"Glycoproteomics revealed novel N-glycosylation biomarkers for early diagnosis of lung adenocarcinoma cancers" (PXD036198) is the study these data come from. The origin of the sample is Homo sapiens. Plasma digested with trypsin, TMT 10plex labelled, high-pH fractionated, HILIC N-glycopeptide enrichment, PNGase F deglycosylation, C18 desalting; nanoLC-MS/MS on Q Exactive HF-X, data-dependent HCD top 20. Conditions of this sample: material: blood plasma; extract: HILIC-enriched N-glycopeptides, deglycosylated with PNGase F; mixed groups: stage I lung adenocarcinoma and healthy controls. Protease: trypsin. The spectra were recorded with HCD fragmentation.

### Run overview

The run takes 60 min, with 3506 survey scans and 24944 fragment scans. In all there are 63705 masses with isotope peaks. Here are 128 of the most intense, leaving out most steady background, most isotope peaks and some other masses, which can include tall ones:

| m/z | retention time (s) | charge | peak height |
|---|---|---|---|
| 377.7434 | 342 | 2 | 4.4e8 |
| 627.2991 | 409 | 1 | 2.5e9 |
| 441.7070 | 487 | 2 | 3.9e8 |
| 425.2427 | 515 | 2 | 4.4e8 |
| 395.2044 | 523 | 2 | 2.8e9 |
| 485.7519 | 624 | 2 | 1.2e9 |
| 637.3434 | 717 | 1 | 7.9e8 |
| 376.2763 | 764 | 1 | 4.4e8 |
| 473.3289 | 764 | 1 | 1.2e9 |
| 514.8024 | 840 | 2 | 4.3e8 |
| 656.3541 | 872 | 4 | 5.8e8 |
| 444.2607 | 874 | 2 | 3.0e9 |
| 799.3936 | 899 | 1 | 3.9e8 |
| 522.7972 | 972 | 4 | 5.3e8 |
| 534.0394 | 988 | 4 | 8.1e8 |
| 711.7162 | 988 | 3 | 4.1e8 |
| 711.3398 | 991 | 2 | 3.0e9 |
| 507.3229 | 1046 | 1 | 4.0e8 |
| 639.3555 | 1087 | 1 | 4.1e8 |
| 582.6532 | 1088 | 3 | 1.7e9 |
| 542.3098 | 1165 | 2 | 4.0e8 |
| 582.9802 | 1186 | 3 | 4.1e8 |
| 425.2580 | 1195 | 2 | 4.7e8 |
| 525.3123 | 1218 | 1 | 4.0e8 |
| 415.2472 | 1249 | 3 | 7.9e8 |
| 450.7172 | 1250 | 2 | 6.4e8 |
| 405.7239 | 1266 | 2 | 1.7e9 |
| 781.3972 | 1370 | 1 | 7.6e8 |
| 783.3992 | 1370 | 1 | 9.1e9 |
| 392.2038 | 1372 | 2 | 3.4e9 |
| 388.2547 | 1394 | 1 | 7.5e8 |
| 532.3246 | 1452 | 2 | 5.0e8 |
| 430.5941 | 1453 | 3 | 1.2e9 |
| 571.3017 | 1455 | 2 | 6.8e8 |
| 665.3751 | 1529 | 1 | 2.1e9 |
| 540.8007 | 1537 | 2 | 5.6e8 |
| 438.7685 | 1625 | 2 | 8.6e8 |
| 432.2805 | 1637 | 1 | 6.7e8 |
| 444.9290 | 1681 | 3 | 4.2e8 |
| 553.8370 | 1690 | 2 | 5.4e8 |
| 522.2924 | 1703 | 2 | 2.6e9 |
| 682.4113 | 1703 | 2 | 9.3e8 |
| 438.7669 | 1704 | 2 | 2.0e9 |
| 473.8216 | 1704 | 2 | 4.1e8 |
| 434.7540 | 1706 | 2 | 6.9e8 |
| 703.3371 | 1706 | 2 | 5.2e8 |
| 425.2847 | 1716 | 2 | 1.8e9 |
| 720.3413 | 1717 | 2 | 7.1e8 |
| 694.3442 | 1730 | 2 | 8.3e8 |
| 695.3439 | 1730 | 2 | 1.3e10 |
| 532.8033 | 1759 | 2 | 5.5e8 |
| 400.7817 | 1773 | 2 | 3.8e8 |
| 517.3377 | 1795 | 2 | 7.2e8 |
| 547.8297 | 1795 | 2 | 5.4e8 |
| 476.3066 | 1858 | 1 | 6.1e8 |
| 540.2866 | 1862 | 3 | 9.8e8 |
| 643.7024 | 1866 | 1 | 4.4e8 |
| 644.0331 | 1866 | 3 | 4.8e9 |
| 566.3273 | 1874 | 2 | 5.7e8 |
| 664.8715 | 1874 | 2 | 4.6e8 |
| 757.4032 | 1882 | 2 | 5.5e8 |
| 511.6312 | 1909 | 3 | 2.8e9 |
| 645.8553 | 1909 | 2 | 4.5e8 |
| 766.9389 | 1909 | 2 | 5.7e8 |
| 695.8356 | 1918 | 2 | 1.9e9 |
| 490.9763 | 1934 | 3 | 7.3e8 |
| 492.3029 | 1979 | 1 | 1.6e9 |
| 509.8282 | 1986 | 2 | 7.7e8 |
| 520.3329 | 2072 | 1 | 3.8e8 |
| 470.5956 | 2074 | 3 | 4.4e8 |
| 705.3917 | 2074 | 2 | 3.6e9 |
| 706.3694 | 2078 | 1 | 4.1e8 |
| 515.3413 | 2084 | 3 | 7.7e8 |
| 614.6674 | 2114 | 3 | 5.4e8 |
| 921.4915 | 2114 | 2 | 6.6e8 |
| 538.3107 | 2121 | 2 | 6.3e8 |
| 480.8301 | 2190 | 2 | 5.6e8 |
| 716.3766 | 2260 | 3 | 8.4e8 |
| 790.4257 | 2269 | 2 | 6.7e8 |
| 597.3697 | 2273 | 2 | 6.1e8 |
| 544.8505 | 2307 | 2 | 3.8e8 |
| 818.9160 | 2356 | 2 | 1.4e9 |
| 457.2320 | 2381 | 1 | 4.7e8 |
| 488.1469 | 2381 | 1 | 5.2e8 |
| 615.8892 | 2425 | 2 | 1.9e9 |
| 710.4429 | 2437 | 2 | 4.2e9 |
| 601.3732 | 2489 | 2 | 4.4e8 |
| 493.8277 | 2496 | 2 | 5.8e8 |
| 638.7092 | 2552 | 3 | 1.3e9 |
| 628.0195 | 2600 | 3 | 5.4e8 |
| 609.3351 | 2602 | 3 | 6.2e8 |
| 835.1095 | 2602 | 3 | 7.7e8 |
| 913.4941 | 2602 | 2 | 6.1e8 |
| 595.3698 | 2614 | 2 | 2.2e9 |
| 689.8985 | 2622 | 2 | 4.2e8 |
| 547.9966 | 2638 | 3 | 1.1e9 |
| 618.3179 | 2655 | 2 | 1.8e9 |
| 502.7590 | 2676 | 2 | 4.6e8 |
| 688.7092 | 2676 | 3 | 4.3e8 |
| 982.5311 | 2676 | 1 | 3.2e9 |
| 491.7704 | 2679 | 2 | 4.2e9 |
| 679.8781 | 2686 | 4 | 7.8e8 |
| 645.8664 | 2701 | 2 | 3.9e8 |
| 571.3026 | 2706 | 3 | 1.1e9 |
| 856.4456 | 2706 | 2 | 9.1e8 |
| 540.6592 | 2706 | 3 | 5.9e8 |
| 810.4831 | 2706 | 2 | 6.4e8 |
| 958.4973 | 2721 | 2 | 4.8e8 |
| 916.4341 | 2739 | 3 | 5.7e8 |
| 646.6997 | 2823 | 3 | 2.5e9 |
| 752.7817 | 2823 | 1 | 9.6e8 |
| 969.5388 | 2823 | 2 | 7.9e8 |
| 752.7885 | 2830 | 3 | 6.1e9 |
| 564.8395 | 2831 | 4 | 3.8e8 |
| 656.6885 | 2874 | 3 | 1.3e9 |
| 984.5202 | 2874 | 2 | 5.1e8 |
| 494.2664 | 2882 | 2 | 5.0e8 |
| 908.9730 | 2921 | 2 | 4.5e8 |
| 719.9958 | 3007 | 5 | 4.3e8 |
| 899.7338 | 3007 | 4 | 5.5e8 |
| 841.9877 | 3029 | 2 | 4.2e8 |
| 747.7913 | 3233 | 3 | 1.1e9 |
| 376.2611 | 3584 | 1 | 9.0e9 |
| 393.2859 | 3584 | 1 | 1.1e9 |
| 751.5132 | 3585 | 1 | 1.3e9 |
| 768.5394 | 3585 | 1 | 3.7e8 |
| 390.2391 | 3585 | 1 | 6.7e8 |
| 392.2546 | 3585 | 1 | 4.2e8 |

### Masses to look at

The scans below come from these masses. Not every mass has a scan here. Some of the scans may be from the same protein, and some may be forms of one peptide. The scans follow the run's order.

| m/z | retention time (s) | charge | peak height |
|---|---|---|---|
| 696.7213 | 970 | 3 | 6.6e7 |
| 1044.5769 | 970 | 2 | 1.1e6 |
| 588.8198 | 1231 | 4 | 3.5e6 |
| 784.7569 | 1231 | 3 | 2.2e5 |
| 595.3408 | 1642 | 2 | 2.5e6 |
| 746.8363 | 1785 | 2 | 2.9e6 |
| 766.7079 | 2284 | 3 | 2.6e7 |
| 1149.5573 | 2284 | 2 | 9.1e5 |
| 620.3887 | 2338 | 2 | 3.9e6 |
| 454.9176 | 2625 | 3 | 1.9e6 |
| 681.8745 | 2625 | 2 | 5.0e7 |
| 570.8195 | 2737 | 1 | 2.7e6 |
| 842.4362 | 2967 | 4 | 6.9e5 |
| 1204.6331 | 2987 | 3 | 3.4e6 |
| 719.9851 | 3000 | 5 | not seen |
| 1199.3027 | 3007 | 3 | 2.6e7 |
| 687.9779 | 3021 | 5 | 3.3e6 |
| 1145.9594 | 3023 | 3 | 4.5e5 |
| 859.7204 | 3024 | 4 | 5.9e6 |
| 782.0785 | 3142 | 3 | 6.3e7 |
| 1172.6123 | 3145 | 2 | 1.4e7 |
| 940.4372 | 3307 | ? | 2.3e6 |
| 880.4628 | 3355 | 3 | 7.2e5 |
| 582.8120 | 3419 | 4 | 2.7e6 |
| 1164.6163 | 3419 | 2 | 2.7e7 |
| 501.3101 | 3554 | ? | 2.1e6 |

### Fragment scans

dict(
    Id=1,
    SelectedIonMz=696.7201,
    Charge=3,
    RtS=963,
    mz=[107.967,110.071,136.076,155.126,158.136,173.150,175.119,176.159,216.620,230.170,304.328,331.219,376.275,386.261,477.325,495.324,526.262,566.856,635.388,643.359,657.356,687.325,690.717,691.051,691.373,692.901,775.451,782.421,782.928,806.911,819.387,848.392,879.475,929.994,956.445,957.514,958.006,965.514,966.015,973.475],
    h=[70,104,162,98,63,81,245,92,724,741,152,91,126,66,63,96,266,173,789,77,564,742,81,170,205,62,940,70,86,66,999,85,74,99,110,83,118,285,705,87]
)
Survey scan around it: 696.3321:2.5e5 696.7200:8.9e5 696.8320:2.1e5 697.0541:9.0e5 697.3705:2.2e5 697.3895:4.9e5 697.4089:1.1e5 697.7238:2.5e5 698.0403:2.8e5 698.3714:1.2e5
Peak identities:
110.071,imm H
230.170,cleaved tag
331.219,b(1)
376.275,y(1)
477.325,y(2)
495.324,int(HK[+229.1629])
566.856,y(6)²⁺
635.388,y(7)²⁺
657.356,b(7)²⁺
690.717,precursor-H2O³⁺
691.051,precursor-NH3³⁺
692.901,y(8)²⁺
775.451,y(5)
819.387,b(5)
879.475,y(11)²⁺
956.445,b(6)
Candidates:
1) [+229.1629]-TC[+57.0215]NVDHK[+229.1629]PSNTK[+229.1629]	high
From: Immunoglobulin heavy constant gamma 2 (IGHG2, P01859) (or a close relative)

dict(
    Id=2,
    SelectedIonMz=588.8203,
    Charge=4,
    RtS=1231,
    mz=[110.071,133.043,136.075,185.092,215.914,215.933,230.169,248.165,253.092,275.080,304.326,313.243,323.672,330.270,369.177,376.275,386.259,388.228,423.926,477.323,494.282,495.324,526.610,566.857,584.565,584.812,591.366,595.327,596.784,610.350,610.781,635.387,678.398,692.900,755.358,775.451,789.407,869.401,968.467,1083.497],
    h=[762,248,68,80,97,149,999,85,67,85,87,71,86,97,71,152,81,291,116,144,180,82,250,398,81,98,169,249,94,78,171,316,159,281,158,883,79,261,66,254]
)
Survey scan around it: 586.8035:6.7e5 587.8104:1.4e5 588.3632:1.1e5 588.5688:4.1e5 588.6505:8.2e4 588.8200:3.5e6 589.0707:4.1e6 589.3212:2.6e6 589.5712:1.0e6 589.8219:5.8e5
Relative to scan 1, this peptide measures about 264.11 Da heavier. Recurring here: scan 1's y(1), y(2), y(5), y(6)²⁺, y(7)²⁺ and y(8)²⁺. Shifted by that mass, divided by the ion's charge: that scan's b(1) to 595.327 (b(3) here), b(5) to 1083.497 (b(7) here), b(7)²⁺ to 789.407 (b(9)²⁺ here).
Peak identities:
110.071,imm H
133.043,imm C(cam)
136.075,imm Y
185.092,int(PS)
230.169,cleaved tag
253.092,int(DH)
275.080,int(C[+57.0215]N)
376.275,y(1)
388.228,y(5)²⁺
423.926,y(7)³⁺
477.323,y(2)
494.282,b(2)
495.324,int(HK[+229.1629])
526.610,b(9)³⁺
566.857,y(6)²⁺
584.565,precursor-NH3⁴⁺
584.812,precursor-NH3⁴⁺ isotope
591.366,y(3)
595.327,b(3)
610.350,int(DHK[+229.1629])
610.781,b(8)²⁺
635.387,y(7)²⁺
678.398,y(4)
692.900,y(8)²⁺
755.358,b(4)
775.451,y(5)
789.407,b(9)²⁺
869.401,b(5)
968.467,b(6)
1083.497,b(7)
Candidates:
1) [+229.1629]-TYTC[+57.0215]NVDHK[+229.1629]PSNTK[+229.1629]	high
From: Immunoglobulin heavy constant gamma 2 (IGHG2, P01859) (or a close relative)

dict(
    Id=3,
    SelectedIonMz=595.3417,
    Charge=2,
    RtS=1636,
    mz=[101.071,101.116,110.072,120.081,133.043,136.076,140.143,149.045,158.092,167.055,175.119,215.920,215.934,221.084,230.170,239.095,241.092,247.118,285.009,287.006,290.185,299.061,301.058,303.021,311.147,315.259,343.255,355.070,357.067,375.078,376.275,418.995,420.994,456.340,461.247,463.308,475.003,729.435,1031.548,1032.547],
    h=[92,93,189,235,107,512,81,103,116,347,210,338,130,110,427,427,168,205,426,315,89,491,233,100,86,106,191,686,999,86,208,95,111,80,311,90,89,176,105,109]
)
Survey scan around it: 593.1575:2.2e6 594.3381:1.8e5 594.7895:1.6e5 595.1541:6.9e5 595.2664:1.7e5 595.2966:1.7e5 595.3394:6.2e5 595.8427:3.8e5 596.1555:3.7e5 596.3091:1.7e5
Peak identities:
101.071,imm Q
158.092,y(1)-NH3
175.119,y(1)
230.170,cleaved tag
315.259,a(1)
343.255,b(1)
456.340,b(2)
461.247,y(4)
729.435,b(5)
Candidates:
1) [+229.1629]-LLTGDTQGR	medium
From: Alpha-1B-glycoprotein (A1BG, P04217), if the peptide is right

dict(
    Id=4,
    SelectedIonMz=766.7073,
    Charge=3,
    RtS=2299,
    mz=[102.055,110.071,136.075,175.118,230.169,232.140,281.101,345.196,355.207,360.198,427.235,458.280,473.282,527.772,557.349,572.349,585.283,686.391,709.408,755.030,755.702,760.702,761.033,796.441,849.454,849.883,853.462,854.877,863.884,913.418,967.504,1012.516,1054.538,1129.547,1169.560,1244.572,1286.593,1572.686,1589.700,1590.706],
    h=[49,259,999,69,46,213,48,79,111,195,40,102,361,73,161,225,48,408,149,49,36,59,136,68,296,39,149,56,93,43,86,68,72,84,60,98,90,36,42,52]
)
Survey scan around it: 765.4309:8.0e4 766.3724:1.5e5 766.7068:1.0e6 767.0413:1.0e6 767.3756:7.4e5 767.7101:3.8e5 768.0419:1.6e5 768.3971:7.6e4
Peak identities:
102.055,imm E
110.071,imm H
136.075,imm Y
175.118,y(1)
230.169,cleaved tag
232.140,y(2)
345.196,b(1)
355.207,y(6)²⁺
360.198,y(3)
427.235,y(8)²⁺
458.280,b(2)
473.282,y(4)
527.772,y(10)²⁺
557.349,b(3)
572.349,y(5)
585.283,y(11)²⁺
686.391,b(4)
709.408,y(6)
796.441,y(7)
849.454,b(5)
853.462,y(8)
967.504,y(9)
1012.516,b(6)
1054.538,y(10)
1169.560,y(11)
Candidates:
1) [+229.1629]-DIVEYYN[+0.9840]DSNGSHVLQGR picked at isotope +2	fairly high
2) [+229.1629]-DIVEYYNDSNGSHVLQGR picked at isotope +3	very low
A deamidated peptide is hard to tell from a heavier isotope of the unmodified one.
From: Zinc-alpha-2-glycoprotein (AZGP1, P25311)

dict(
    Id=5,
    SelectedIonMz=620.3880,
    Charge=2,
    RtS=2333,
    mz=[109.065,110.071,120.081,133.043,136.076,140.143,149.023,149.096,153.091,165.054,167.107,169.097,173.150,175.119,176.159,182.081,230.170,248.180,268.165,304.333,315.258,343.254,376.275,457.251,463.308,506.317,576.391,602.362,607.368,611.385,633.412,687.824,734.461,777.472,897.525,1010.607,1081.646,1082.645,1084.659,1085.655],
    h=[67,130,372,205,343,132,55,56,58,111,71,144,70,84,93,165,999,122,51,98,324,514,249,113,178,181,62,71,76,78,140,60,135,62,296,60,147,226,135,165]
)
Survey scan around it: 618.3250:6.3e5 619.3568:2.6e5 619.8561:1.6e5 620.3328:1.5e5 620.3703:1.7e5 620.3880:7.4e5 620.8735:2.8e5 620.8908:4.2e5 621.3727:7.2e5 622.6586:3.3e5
Peak identities:
136.076,imm Y
230.170,cleaved tag
315.258,a(1)
343.254,b(1)
376.275,y(1)
463.308,y(2)
506.317,b(2)
576.391,y(3)
607.368,b(3)
611.385,precursor-H2O²⁺
633.412,y(4)
734.461,y(5)
777.472,b(5)
897.525,y(6)
Candidates:
1) [+229.1629]-IYTGLSK[+229.1629]	high
From: Zinc-alpha-2-glycoprotein (AZGP1, P25311)

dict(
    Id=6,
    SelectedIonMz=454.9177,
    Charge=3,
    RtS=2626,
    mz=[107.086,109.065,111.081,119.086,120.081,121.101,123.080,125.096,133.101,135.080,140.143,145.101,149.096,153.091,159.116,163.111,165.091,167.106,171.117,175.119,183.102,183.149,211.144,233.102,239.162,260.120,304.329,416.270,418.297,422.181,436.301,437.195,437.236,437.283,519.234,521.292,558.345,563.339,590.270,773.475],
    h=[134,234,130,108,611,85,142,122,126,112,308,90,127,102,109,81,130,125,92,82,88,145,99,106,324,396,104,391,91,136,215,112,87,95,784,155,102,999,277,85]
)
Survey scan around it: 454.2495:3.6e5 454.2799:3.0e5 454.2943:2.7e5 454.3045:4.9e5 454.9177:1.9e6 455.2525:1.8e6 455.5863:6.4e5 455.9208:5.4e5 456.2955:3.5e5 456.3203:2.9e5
Peak identities:
120.081,imm F
175.119,y(1)
183.149,int(PL-CO)
211.144,int(PL)
260.120,y(4)²⁺
416.270,b(2)
422.181,y(3)
519.234,y(4)
563.339,b(3)
590.270,y(5)
773.475,b(5)
Candidates:
1) [+229.1629]-SVFPLAPC[+57.0215]SR	high
From: Immunoglobulin heavy constant gamma 2 (IGHG2, P01859) (or a close relative)

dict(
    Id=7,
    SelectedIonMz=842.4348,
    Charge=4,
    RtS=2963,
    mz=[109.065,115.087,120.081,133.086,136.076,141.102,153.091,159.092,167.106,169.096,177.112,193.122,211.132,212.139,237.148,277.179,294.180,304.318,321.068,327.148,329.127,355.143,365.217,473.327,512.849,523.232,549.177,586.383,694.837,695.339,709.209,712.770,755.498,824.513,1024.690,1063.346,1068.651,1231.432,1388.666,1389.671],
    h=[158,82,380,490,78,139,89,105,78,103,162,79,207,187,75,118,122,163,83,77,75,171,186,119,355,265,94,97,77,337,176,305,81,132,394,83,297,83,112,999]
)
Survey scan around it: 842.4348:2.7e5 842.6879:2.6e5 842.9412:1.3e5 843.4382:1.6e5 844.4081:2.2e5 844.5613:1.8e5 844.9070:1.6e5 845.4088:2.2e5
Peak identities:
120.081,imm F
294.180,int(PPV)
321.068,b(2)
329.127,int(C[+57.0215]PA)
355.143,int(C[+57.0215]PP)
365.217,int(APPV)
473.327,y(2)
512.849,y(5)²⁺
523.232,int(PPC[+57.0215]PA)
549.177,b(4)
586.383,y(6)²⁺
709.209,b(5)
712.770,y(16)³⁺
1024.690,y(5)
1063.346,b(8)
1068.651,y(16)²⁺
1231.432,b(10)
Candidates:
1) C[+57.0215]C[+57.0215]VEC[+57.0215]PPC[+57.0215]PAPPVAGPSVFLFPPK[+229.1629]PK[+229.1629]	fairly high
From: Immunoglobulin heavy constant gamma 2 (IGHG2, P01859)

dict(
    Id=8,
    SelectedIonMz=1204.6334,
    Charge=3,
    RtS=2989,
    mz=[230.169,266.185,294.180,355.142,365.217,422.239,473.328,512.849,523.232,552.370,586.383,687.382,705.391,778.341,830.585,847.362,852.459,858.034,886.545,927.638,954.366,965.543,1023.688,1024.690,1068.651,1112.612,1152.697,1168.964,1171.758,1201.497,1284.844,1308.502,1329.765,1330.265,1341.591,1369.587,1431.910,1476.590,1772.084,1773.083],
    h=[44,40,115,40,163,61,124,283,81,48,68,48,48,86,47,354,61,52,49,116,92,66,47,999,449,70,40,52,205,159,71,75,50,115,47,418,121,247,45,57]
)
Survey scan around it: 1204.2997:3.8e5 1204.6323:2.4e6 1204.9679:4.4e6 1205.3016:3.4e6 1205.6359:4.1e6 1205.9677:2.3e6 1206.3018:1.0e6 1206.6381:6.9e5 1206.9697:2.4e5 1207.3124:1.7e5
Peak identities:
230.169,cleaved tag
294.180,int(PPV)
355.142,int(PC[+57.0215]P)
365.217,int(APPV)
422.239,int(PPVAG)
473.328,y(2)
512.849,y(5)²⁺
523.232,int(PC[+57.0215]PAP)
552.370,int(PPK[+229.1629])
586.383,y(6)²⁺
778.341,b(4)
830.585,y(3)
858.034,y(11)²⁺
886.545,y(12)²⁺
927.638,y(4)
1024.690,y(5)
1068.651,y(16)²⁺
1152.697,y(18)²⁺
1171.758,y(6)
1284.844,y(7)
1308.502,b(8)
1431.910,y(8)
1476.590,b(10)
1772.084,y(12)
1773.083,y(12) isotope
Candidates:
1) [+229.1629]-C[+57.0215]C[+57.0215]VEC[+57.0215]P[+15.9949]PC[+57.0215]PAPPVAGPSVFLFPPK[+229.1629]PK[+229.1629]	very low
2) [+229.1629]-C[+57.0215]C[+57.0215]VEC[+57.0215]PP[+15.9949]C[+57.0215]PAPPVAGPSVFLFPPK[+229.1629]PK[+229.1629]	very low
Localization is not certain.
From: Immunoglobulin heavy constant gamma 2 (IGHG2, P01859), if the peptide is right

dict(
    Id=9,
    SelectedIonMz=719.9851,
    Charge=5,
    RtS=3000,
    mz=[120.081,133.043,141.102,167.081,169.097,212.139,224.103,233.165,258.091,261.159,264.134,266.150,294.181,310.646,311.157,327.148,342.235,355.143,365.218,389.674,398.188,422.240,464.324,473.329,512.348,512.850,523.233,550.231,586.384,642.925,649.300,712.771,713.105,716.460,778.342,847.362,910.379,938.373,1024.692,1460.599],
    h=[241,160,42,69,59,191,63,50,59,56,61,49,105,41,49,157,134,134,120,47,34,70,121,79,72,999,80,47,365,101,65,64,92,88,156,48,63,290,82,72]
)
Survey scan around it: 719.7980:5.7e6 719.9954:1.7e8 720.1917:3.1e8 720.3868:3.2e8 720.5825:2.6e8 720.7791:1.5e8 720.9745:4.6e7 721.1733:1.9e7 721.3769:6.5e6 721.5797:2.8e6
Relative to scan 7, the neutral mass is about 229.18 Da heavier. Shared peaks include that scan's y(2), y(5), y(5)²⁺, y(6)²⁺ and y(16)³⁺. Moved by the same mass: scan 7's b(4) to 778.342, b(5) to 938.373, b(10) to 1460.599.
Peak identities:
120.081,imm F
133.043,imm C(cam)
141.102,int(PA-CO)
169.097,int(PA)
233.165,int(FL-CO)
258.091,int(C[+57.0215]P)
261.159,int(FL)
266.150,int(PAP)
294.181,int(PPV)
342.235,y(5)³⁺
355.143,int(C[+57.0215]PP)
365.218,int(APPV)
422.240,int(PPVAG)
464.324,y(4)²⁺
473.329,y(2)
512.850,y(5)²⁺
523.233,int(PPC[+57.0215]PA)
550.231,b(2)
586.384,y(6)²⁺
642.925,y(7)²⁺
649.300,b(3)
712.771,y(16)³⁺
713.105,y(16)³⁺ isotope
716.460,y(8)²⁺
778.342,b(4)
910.379,a(5)
938.373,b(5)
1024.692,y(5)
1460.599,b(10)
Candidates:
1) [+229.1629]-C[+57.0215]C[+57.0215]VEC[+57.0215]PPC[+57.0215]PAPPVAGPSVFLFPPK[+229.1629]PK[+229.1629]	fairly high
From: Immunoglobulin heavy constant gamma 2 (IGHG2, P01859)

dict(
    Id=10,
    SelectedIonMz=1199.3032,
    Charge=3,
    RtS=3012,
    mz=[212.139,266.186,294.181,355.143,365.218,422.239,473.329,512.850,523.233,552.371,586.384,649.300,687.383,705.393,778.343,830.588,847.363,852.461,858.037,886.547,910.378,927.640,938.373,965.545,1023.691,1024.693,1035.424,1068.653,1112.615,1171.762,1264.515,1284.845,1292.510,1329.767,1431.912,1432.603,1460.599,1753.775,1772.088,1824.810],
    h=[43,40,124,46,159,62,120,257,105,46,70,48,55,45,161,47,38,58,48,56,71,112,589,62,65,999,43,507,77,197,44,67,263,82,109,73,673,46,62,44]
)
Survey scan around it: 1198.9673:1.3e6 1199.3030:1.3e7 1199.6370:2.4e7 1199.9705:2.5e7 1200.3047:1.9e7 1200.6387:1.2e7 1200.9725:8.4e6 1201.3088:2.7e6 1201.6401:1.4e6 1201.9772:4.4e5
The same neutral mass as scan 9, at another charge and at about the same time. The peaks in common include scan 9's b(3), b(4), b(5), b(10), y(2), y(5), y(5)²⁺ and y(6)²⁺.
Peak identities:
294.181,int(PPV)
355.143,int(C[+57.0215]PP)
365.218,int(APPV)
422.239,int(PPVAG)
473.329,y(2)
512.850,y(5)²⁺
523.233,int(PPC[+57.0215]PA)
552.371,int(PPK[+229.1629])
586.384,y(6)²⁺
649.300,b(3)
778.343,b(4)
830.588,y(3)
858.037,y(11)²⁺
886.547,y(12)²⁺
910.378,a(5)
927.640,y(4)
938.373,b(5)
1024.693,y(5)
1035.424,b(6)
1068.653,y(16)²⁺
1171.762,y(6)
1264.515,a(8)
1284.845,y(7)
1292.510,b(8)
1329.767,y(21)²⁺
1431.912,y(8)
1432.603,a(10)
1460.599,b(10)
1753.775,b(13)
1772.088,y(12)
1824.810,b(14)
Candidates:
1) [+229.1629]-C[+57.0215]C[+57.0215]VEC[+57.0215]PPC[+57.0215]PAPPVAGPSVFLFPPK[+229.1629]PK[+229.1629]	high
From: Immunoglobulin heavy constant gamma 2 (IGHG2, P01859)

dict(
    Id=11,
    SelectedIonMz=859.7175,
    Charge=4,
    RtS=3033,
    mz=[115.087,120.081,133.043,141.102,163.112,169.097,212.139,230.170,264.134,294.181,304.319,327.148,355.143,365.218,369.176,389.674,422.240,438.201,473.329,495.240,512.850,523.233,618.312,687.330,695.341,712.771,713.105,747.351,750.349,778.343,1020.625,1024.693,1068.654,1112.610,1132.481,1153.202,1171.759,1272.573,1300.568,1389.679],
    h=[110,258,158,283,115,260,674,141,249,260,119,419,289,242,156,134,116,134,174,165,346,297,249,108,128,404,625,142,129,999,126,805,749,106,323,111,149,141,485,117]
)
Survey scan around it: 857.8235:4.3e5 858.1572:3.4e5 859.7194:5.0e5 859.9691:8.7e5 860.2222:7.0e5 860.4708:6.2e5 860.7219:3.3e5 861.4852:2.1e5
Relative to scan 7, the neutral mass is about 69.13 Da heavier. The peaks in common include scan 7's y(2), y(5), y(5)²⁺, y(16)²⁺ and y(16)³⁺. Moved by the same mass: that scan's b(4) to 618.312 (b(3) here), b(5) to 778.343 (b(4) here), b(8) to 1132.481 (b(7) here), b(10) to 1300.568 (b(9) here).
Peak identities:
120.081,imm F
133.043,imm C(cam)
141.102,int(PA-CO)
169.097,int(PA)
230.170,cleaved tag
294.181,int(PPV)
355.143,int(C[+57.0215]PP)
365.218,int(APPV)
422.240,int(PPVAG)
473.329,y(2)
512.850,y(5)²⁺
523.233,int(PPC[+57.0215]PA)
618.312,b(3)
712.771,y(16)³⁺
713.105,y(16)³⁺ isotope
750.349,a(4)
778.343,b(4)
1024.693,y(5)
1068.654,y(16)²⁺
1132.481,b(7)
1171.759,y(6)
1272.573,a(9)
1300.568,b(9)
Candidates:
1) [+229.1629]-C[+57.0215]VEC[+57.0215]PPC[+57.0215]PAPPVAGPSVFLFPPK[+229.1629]PK[+229.1629]	fairly high
From: Immunoglobulin heavy constant gamma 2 (IGHG2, P01859)

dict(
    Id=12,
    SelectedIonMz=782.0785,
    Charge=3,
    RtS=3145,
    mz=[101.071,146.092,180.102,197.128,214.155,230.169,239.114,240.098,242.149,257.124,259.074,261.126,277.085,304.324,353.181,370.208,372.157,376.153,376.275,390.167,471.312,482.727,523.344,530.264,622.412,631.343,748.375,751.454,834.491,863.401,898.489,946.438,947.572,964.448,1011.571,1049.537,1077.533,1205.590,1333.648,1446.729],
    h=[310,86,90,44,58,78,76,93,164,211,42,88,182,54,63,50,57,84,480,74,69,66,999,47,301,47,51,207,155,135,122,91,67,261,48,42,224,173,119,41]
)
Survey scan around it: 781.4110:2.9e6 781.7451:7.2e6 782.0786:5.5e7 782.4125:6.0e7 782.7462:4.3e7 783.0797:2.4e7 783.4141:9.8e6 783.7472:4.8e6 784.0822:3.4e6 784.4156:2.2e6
Peak identities:
101.071,imm Q
214.155,int(LQ-CO)
230.169,cleaved tag
242.149,int(LQ)
257.124,int(QQ)
259.074,int(M[+15.9949]E-H2O)
261.126,int(LM[+15.9949])
277.085,int(M[+15.9949]E)
370.208,int(LQQ)
372.157,int(LM[+15.9949]E-H2O)
376.153,int(M[+15.9949]EV)
376.275,y(1)
390.167,int(LM[+15.9949]E)
471.312,b(3)
523.344,y(2)
622.412,y(3)
631.343,b(4)
751.454,y(4)
834.491,y(5)-CH4SO
898.489,y(5)
947.572,y(6)-CH4SO
1011.571,y(6)
Candidates:
1) [+229.1629]-LGAC[+57.0215]N[+0.9840]DTLQQLM[+15.9949]EVFK[+229.1629] picked at isotope +2	low
2) [+229.1629]-LGAC[+57.0215]NDTLQ[+0.9840]QLM[+15.9949]EVFK[+229.1629] picked at isotope +2	very low
3) [+229.1629]-LGAC[+57.0215]NDTLQQ[+0.9840]LM[+15.9949]EVFK[+229.1629] picked at isotope +2	very low
4) [+229.1629]-LGAC[+57.0215]NDTLQQLM[+15.9949]EVFK[+229.1629] picked at isotope +3	very low
A deamidated peptide is hard to tell from a heavier isotope of the unmodified one.
From: Antithrombin-III (SERPINC1, P01008)

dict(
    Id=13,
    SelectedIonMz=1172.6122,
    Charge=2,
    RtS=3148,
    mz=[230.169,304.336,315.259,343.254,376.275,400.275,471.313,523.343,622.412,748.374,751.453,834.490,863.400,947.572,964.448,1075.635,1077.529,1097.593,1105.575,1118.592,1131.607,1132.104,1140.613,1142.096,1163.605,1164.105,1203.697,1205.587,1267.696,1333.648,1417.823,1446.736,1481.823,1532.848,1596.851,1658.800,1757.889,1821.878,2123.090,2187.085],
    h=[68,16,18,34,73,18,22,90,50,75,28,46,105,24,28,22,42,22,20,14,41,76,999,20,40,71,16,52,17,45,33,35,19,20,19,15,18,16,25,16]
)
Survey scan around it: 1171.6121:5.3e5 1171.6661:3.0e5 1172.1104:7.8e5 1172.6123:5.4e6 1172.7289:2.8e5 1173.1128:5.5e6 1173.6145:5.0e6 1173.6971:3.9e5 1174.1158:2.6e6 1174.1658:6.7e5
Peak identities:
230.169,cleaved tag
315.259,a(1)
343.254,b(1)
376.275,y(1)
400.275,b(2)
471.313,b(3)
523.343,y(2)
622.412,y(3)
751.453,y(4)
834.490,y(5)-CH4SO
947.572,y(6)-CH4SO
1075.635,y(7)-CH4SO
1203.697,y(8)-CH4SO
1267.696,y(8)
1417.823,y(10)-CH4SO
1481.823,y(10)
1532.848,y(11)-CH4SO
1596.851,y(11)
Candidates:
1) [+229.1629]-LGAC[+57.0215]N[+0.9840]DTLQQLM[+15.9949]EVFK[+229.1629] picked at isotope +2	medium
2) [+229.1629]-LGAC[+57.0215]NDTLQQLM[+15.9949]EVFK[+229.1629] picked at isotope +3	very low
A deamidated peptide is hard to tell from a heavier isotope of the unmodified one.
From: Antithrombin-III (SERPINC1, P01008)

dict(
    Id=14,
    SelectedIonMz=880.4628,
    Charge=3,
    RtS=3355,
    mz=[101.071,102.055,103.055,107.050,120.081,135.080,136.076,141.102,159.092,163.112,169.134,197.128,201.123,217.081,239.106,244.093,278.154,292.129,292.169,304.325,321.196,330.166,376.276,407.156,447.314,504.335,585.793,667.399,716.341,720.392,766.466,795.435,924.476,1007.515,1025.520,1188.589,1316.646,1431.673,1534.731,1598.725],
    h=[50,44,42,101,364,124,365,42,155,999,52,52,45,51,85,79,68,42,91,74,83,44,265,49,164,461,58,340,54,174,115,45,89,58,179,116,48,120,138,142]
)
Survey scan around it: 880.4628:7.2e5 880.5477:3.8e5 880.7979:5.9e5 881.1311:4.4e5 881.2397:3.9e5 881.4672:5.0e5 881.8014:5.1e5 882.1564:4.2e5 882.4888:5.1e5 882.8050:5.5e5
Peak identities:
101.071,imm Q
102.055,imm E
120.081,imm F
136.076,imm Y
292.129,int(YGA)
330.166,int(ISE)
376.276,y(1)
407.156,int(YQD)
447.314,y(2)
504.335,y(3)
667.399,y(4)
766.466,y(5)
Candidates:
1) [+229.1629]-SLTFN[+0.9840]ETYQDISELVYGAK[+229.1629] picked at isotope +2	low
2) [+229.1629]-SLTFNETYQ[+0.9840]DISELVYGAK[+229.1629] picked at isotope +2	very low
3) [+229.1629]-SLTFNETYQDISELVYGAK[+229.1629] picked at isotope +3	very low
A deamidated peptide is hard to tell from a heavier isotope of the unmodified one.
From: Antithrombin-III (SERPINC1, P01008), if the peptide is right

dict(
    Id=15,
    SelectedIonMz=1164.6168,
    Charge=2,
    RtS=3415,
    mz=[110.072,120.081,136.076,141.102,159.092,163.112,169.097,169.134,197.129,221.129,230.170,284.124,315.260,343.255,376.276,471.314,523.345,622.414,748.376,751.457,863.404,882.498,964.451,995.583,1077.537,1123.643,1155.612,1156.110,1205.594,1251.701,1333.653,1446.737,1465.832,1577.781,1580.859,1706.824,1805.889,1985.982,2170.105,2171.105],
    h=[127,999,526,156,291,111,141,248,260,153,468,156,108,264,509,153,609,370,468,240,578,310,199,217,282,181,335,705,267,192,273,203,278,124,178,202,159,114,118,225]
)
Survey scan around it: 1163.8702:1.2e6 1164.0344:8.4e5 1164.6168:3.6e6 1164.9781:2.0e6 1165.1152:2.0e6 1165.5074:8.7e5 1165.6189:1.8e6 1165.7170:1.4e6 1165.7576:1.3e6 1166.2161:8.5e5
Peak identities:
120.081,imm F
230.170,cleaved tag
315.260,a(1)
343.255,b(1)
376.276,y(1)
471.314,b(3)
523.345,y(2)
622.414,y(3)
751.457,y(4)
882.498,y(5)
995.583,y(6)
1123.643,y(7)
1251.701,y(8)
1465.832,y(10)
1580.859,y(11)
Candidates:
1) [+229.1629]-LGAC[+57.0215]N[+0.9840]DTLQQLMEVFK[+229.1629] picked at isotope +2	medium
2) [+229.1629]-LGAC[+57.0215]NDTLQQLMEVFK[+229.1629] picked at isotope +3	very low
A deamidated peptide is hard to tell from a heavier isotope of the unmodified one.
From: Antithrombin-III (SERPINC1, P01008)

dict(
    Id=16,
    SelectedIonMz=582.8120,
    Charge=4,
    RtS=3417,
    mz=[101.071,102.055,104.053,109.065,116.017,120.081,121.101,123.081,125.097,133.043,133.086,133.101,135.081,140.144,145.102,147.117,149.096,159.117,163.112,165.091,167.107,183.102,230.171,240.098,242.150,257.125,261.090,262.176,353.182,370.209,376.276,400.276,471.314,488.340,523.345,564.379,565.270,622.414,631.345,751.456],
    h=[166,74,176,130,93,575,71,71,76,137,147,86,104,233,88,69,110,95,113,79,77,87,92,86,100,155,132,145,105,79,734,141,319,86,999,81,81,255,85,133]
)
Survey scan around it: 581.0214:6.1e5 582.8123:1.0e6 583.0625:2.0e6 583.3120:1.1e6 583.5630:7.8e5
Peak identities:
101.071,imm Q
102.055,imm E
104.053,imm M
120.081,imm F
133.043,imm C(cam)
230.171,cleaved tag
242.150,int(LQ)
257.125,int(QQ)
261.090,int(ME)
262.176,y(2)²⁺
370.209,int(LQQ)
376.276,y(1)
400.276,b(2)
471.314,b(3)
523.345,y(2)
622.414,y(3)
631.345,b(4)
751.456,y(4)
Candidates:
1) [+229.1629]-LGAC[+57.0215]N[+0.9840]DTLQQLMEVFK[+229.1629] picked at isotope +2	low
2) [+229.1629]-LGAC[+57.0215]NDTLQ[+0.9840]QLMEVFK[+229.1629] picked at isotope +2	very low
3) [+229.1629]-LGAC[+57.0215]NDTLQQ[+0.9840]LMEVFK[+229.1629] picked at isotope +2	very low
4) [+229.1629]-LGAC[+57.0215]NDTLQQLMEVFK[+229.1629] picked at isotope +3	very low
A deamidated peptide is hard to tell from a heavier isotope of the unmodified one.
From: Antithrombin-III (SERPINC1, P01008)

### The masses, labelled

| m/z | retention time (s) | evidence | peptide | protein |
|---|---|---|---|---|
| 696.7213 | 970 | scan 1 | [+229.1629]-TC[+57.0215]NVDHK[+229.1629]PSNTK[+229.1629] | IGHG2 (or a close relative) |
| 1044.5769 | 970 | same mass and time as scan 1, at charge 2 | [+229.1629]-TC[+57.0215]NVDHK[+229.1629]PSNTK[+229.1629] | IGHG2 (or a close relative) |
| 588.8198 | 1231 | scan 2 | [+229.1629]-TYTC[+57.0215]NVDHK[+229.1629]PSNTK[+229.1629] | IGHG2 (or a close relative) |
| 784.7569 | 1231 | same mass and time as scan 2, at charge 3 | [+229.1629]-TYTC[+57.0215]NVDHK[+229.1629]PSNTK[+229.1629] | IGHG2 (or a close relative) |
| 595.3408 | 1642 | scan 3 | [+229.1629]-LLTGDTQGR (uncertain) | A1BG, if the peptide is right |
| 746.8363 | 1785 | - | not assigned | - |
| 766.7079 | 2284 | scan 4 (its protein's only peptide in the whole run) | [+229.1629]-DIVEYYN[+0.9840]DSNGSHVLQGR picked at isotope +2 | AZGP1 (rests on one peptide) |
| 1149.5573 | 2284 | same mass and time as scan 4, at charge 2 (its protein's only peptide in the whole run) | [+229.1629]-DIVEYYN[+0.9840]DSNGSHVLQGR picked at isotope +2 | AZGP1 (rests on one peptide) |
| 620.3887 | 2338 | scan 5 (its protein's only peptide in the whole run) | [+229.1629]-IYTGLSK[+229.1629] | AZGP1 (rests on one peptide) |
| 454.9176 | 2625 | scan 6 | [+229.1629]-SVFPLAPC[+57.0215]SR | IGHG2 (or a close relative) |
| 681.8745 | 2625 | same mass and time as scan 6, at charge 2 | [+229.1629]-SVFPLAPC[+57.0215]SR | IGHG2 (or a close relative) |
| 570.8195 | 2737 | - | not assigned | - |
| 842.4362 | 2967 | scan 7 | C[+57.0215]C[+57.0215]VEC[+57.0215]PPC[+57.0215]PAPPVAGPSVFLFPPK[+229.1629]PK[+229.1629] | IGHG2 |
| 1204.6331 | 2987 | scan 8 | [+229.1629]-C[+57.0215]C[+57.0215]VEC[+57.0215]P[+15.9949]PC[+57.0215]PAPPVAGPSVFLFPPK[+229.1629]PK[+229.1629] (only a guess) | IGHG2, if the peptide is right |
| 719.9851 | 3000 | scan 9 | [+229.1629]-C[+57.0215]C[+57.0215]VEC[+57.0215]PPC[+57.0215]PAPPVAGPSVFLFPPK[+229.1629]PK[+229.1629] | IGHG2 |
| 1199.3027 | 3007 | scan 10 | [+229.1629]-C[+57.0215]C[+57.0215]VEC[+57.0215]PPC[+57.0215]PAPPVAGPSVFLFPPK[+229.1629]PK[+229.1629] | IGHG2 |
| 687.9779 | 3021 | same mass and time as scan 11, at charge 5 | [+229.1629]-C[+57.0215]VEC[+57.0215]PPC[+57.0215]PAPPVAGPSVFLFPPK[+229.1629]PK[+229.1629] | IGHG2 |
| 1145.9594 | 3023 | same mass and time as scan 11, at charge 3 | [+229.1629]-C[+57.0215]VEC[+57.0215]PPC[+57.0215]PAPPVAGPSVFLFPPK[+229.1629]PK[+229.1629] | IGHG2 |
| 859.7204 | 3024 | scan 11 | [+229.1629]-C[+57.0215]VEC[+57.0215]PPC[+57.0215]PAPPVAGPSVFLFPPK[+229.1629]PK[+229.1629] | IGHG2 |
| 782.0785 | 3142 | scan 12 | [+229.1629]-LGAC[+57.0215]N[+0.9840]DTLQQLM[+15.9949]EVFK[+229.1629] picked at isotope +2 (uncertain) | SERPINC1 |
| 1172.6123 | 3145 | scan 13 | [+229.1629]-LGAC[+57.0215]N[+0.9840]DTLQQLM[+15.9949]EVFK[+229.1629] picked at isotope +2 (uncertain) | SERPINC1 |
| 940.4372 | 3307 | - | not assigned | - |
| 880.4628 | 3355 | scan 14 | [+229.1629]-SLTFN[+0.9840]ETYQDISELVYGAK[+229.1629] picked at isotope +2 (uncertain) | SERPINC1, if the peptide is right |
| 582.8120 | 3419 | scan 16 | [+229.1629]-LGAC[+57.0215]N[+0.9840]DTLQQLMEVFK[+229.1629] picked at isotope +2 (uncertain) | SERPINC1 |
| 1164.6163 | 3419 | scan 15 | [+229.1629]-LGAC[+57.0215]N[+0.9840]DTLQQLMEVFK[+229.1629] picked at isotope +2 (uncertain) | SERPINC1 |
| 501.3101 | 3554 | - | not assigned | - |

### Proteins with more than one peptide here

- Scans 1, 2, 6, 7, 9, 10 and 11: 5 peptides of Immunoglobulin heavy constant gamma 2 (IGHG2, P01859). These scans cover residues 7-16, 80-93 and 102-127 of its 395 residues. 3 of the peptides could also come from a close relative. Scan 8 may belong here too.
- Scans 4 and 5: 2 peptides of Zinc-alpha-2-glycoprotein (AZGP1, P25311). These scans cover residues 33-39 and 103-120 of its 298 residues.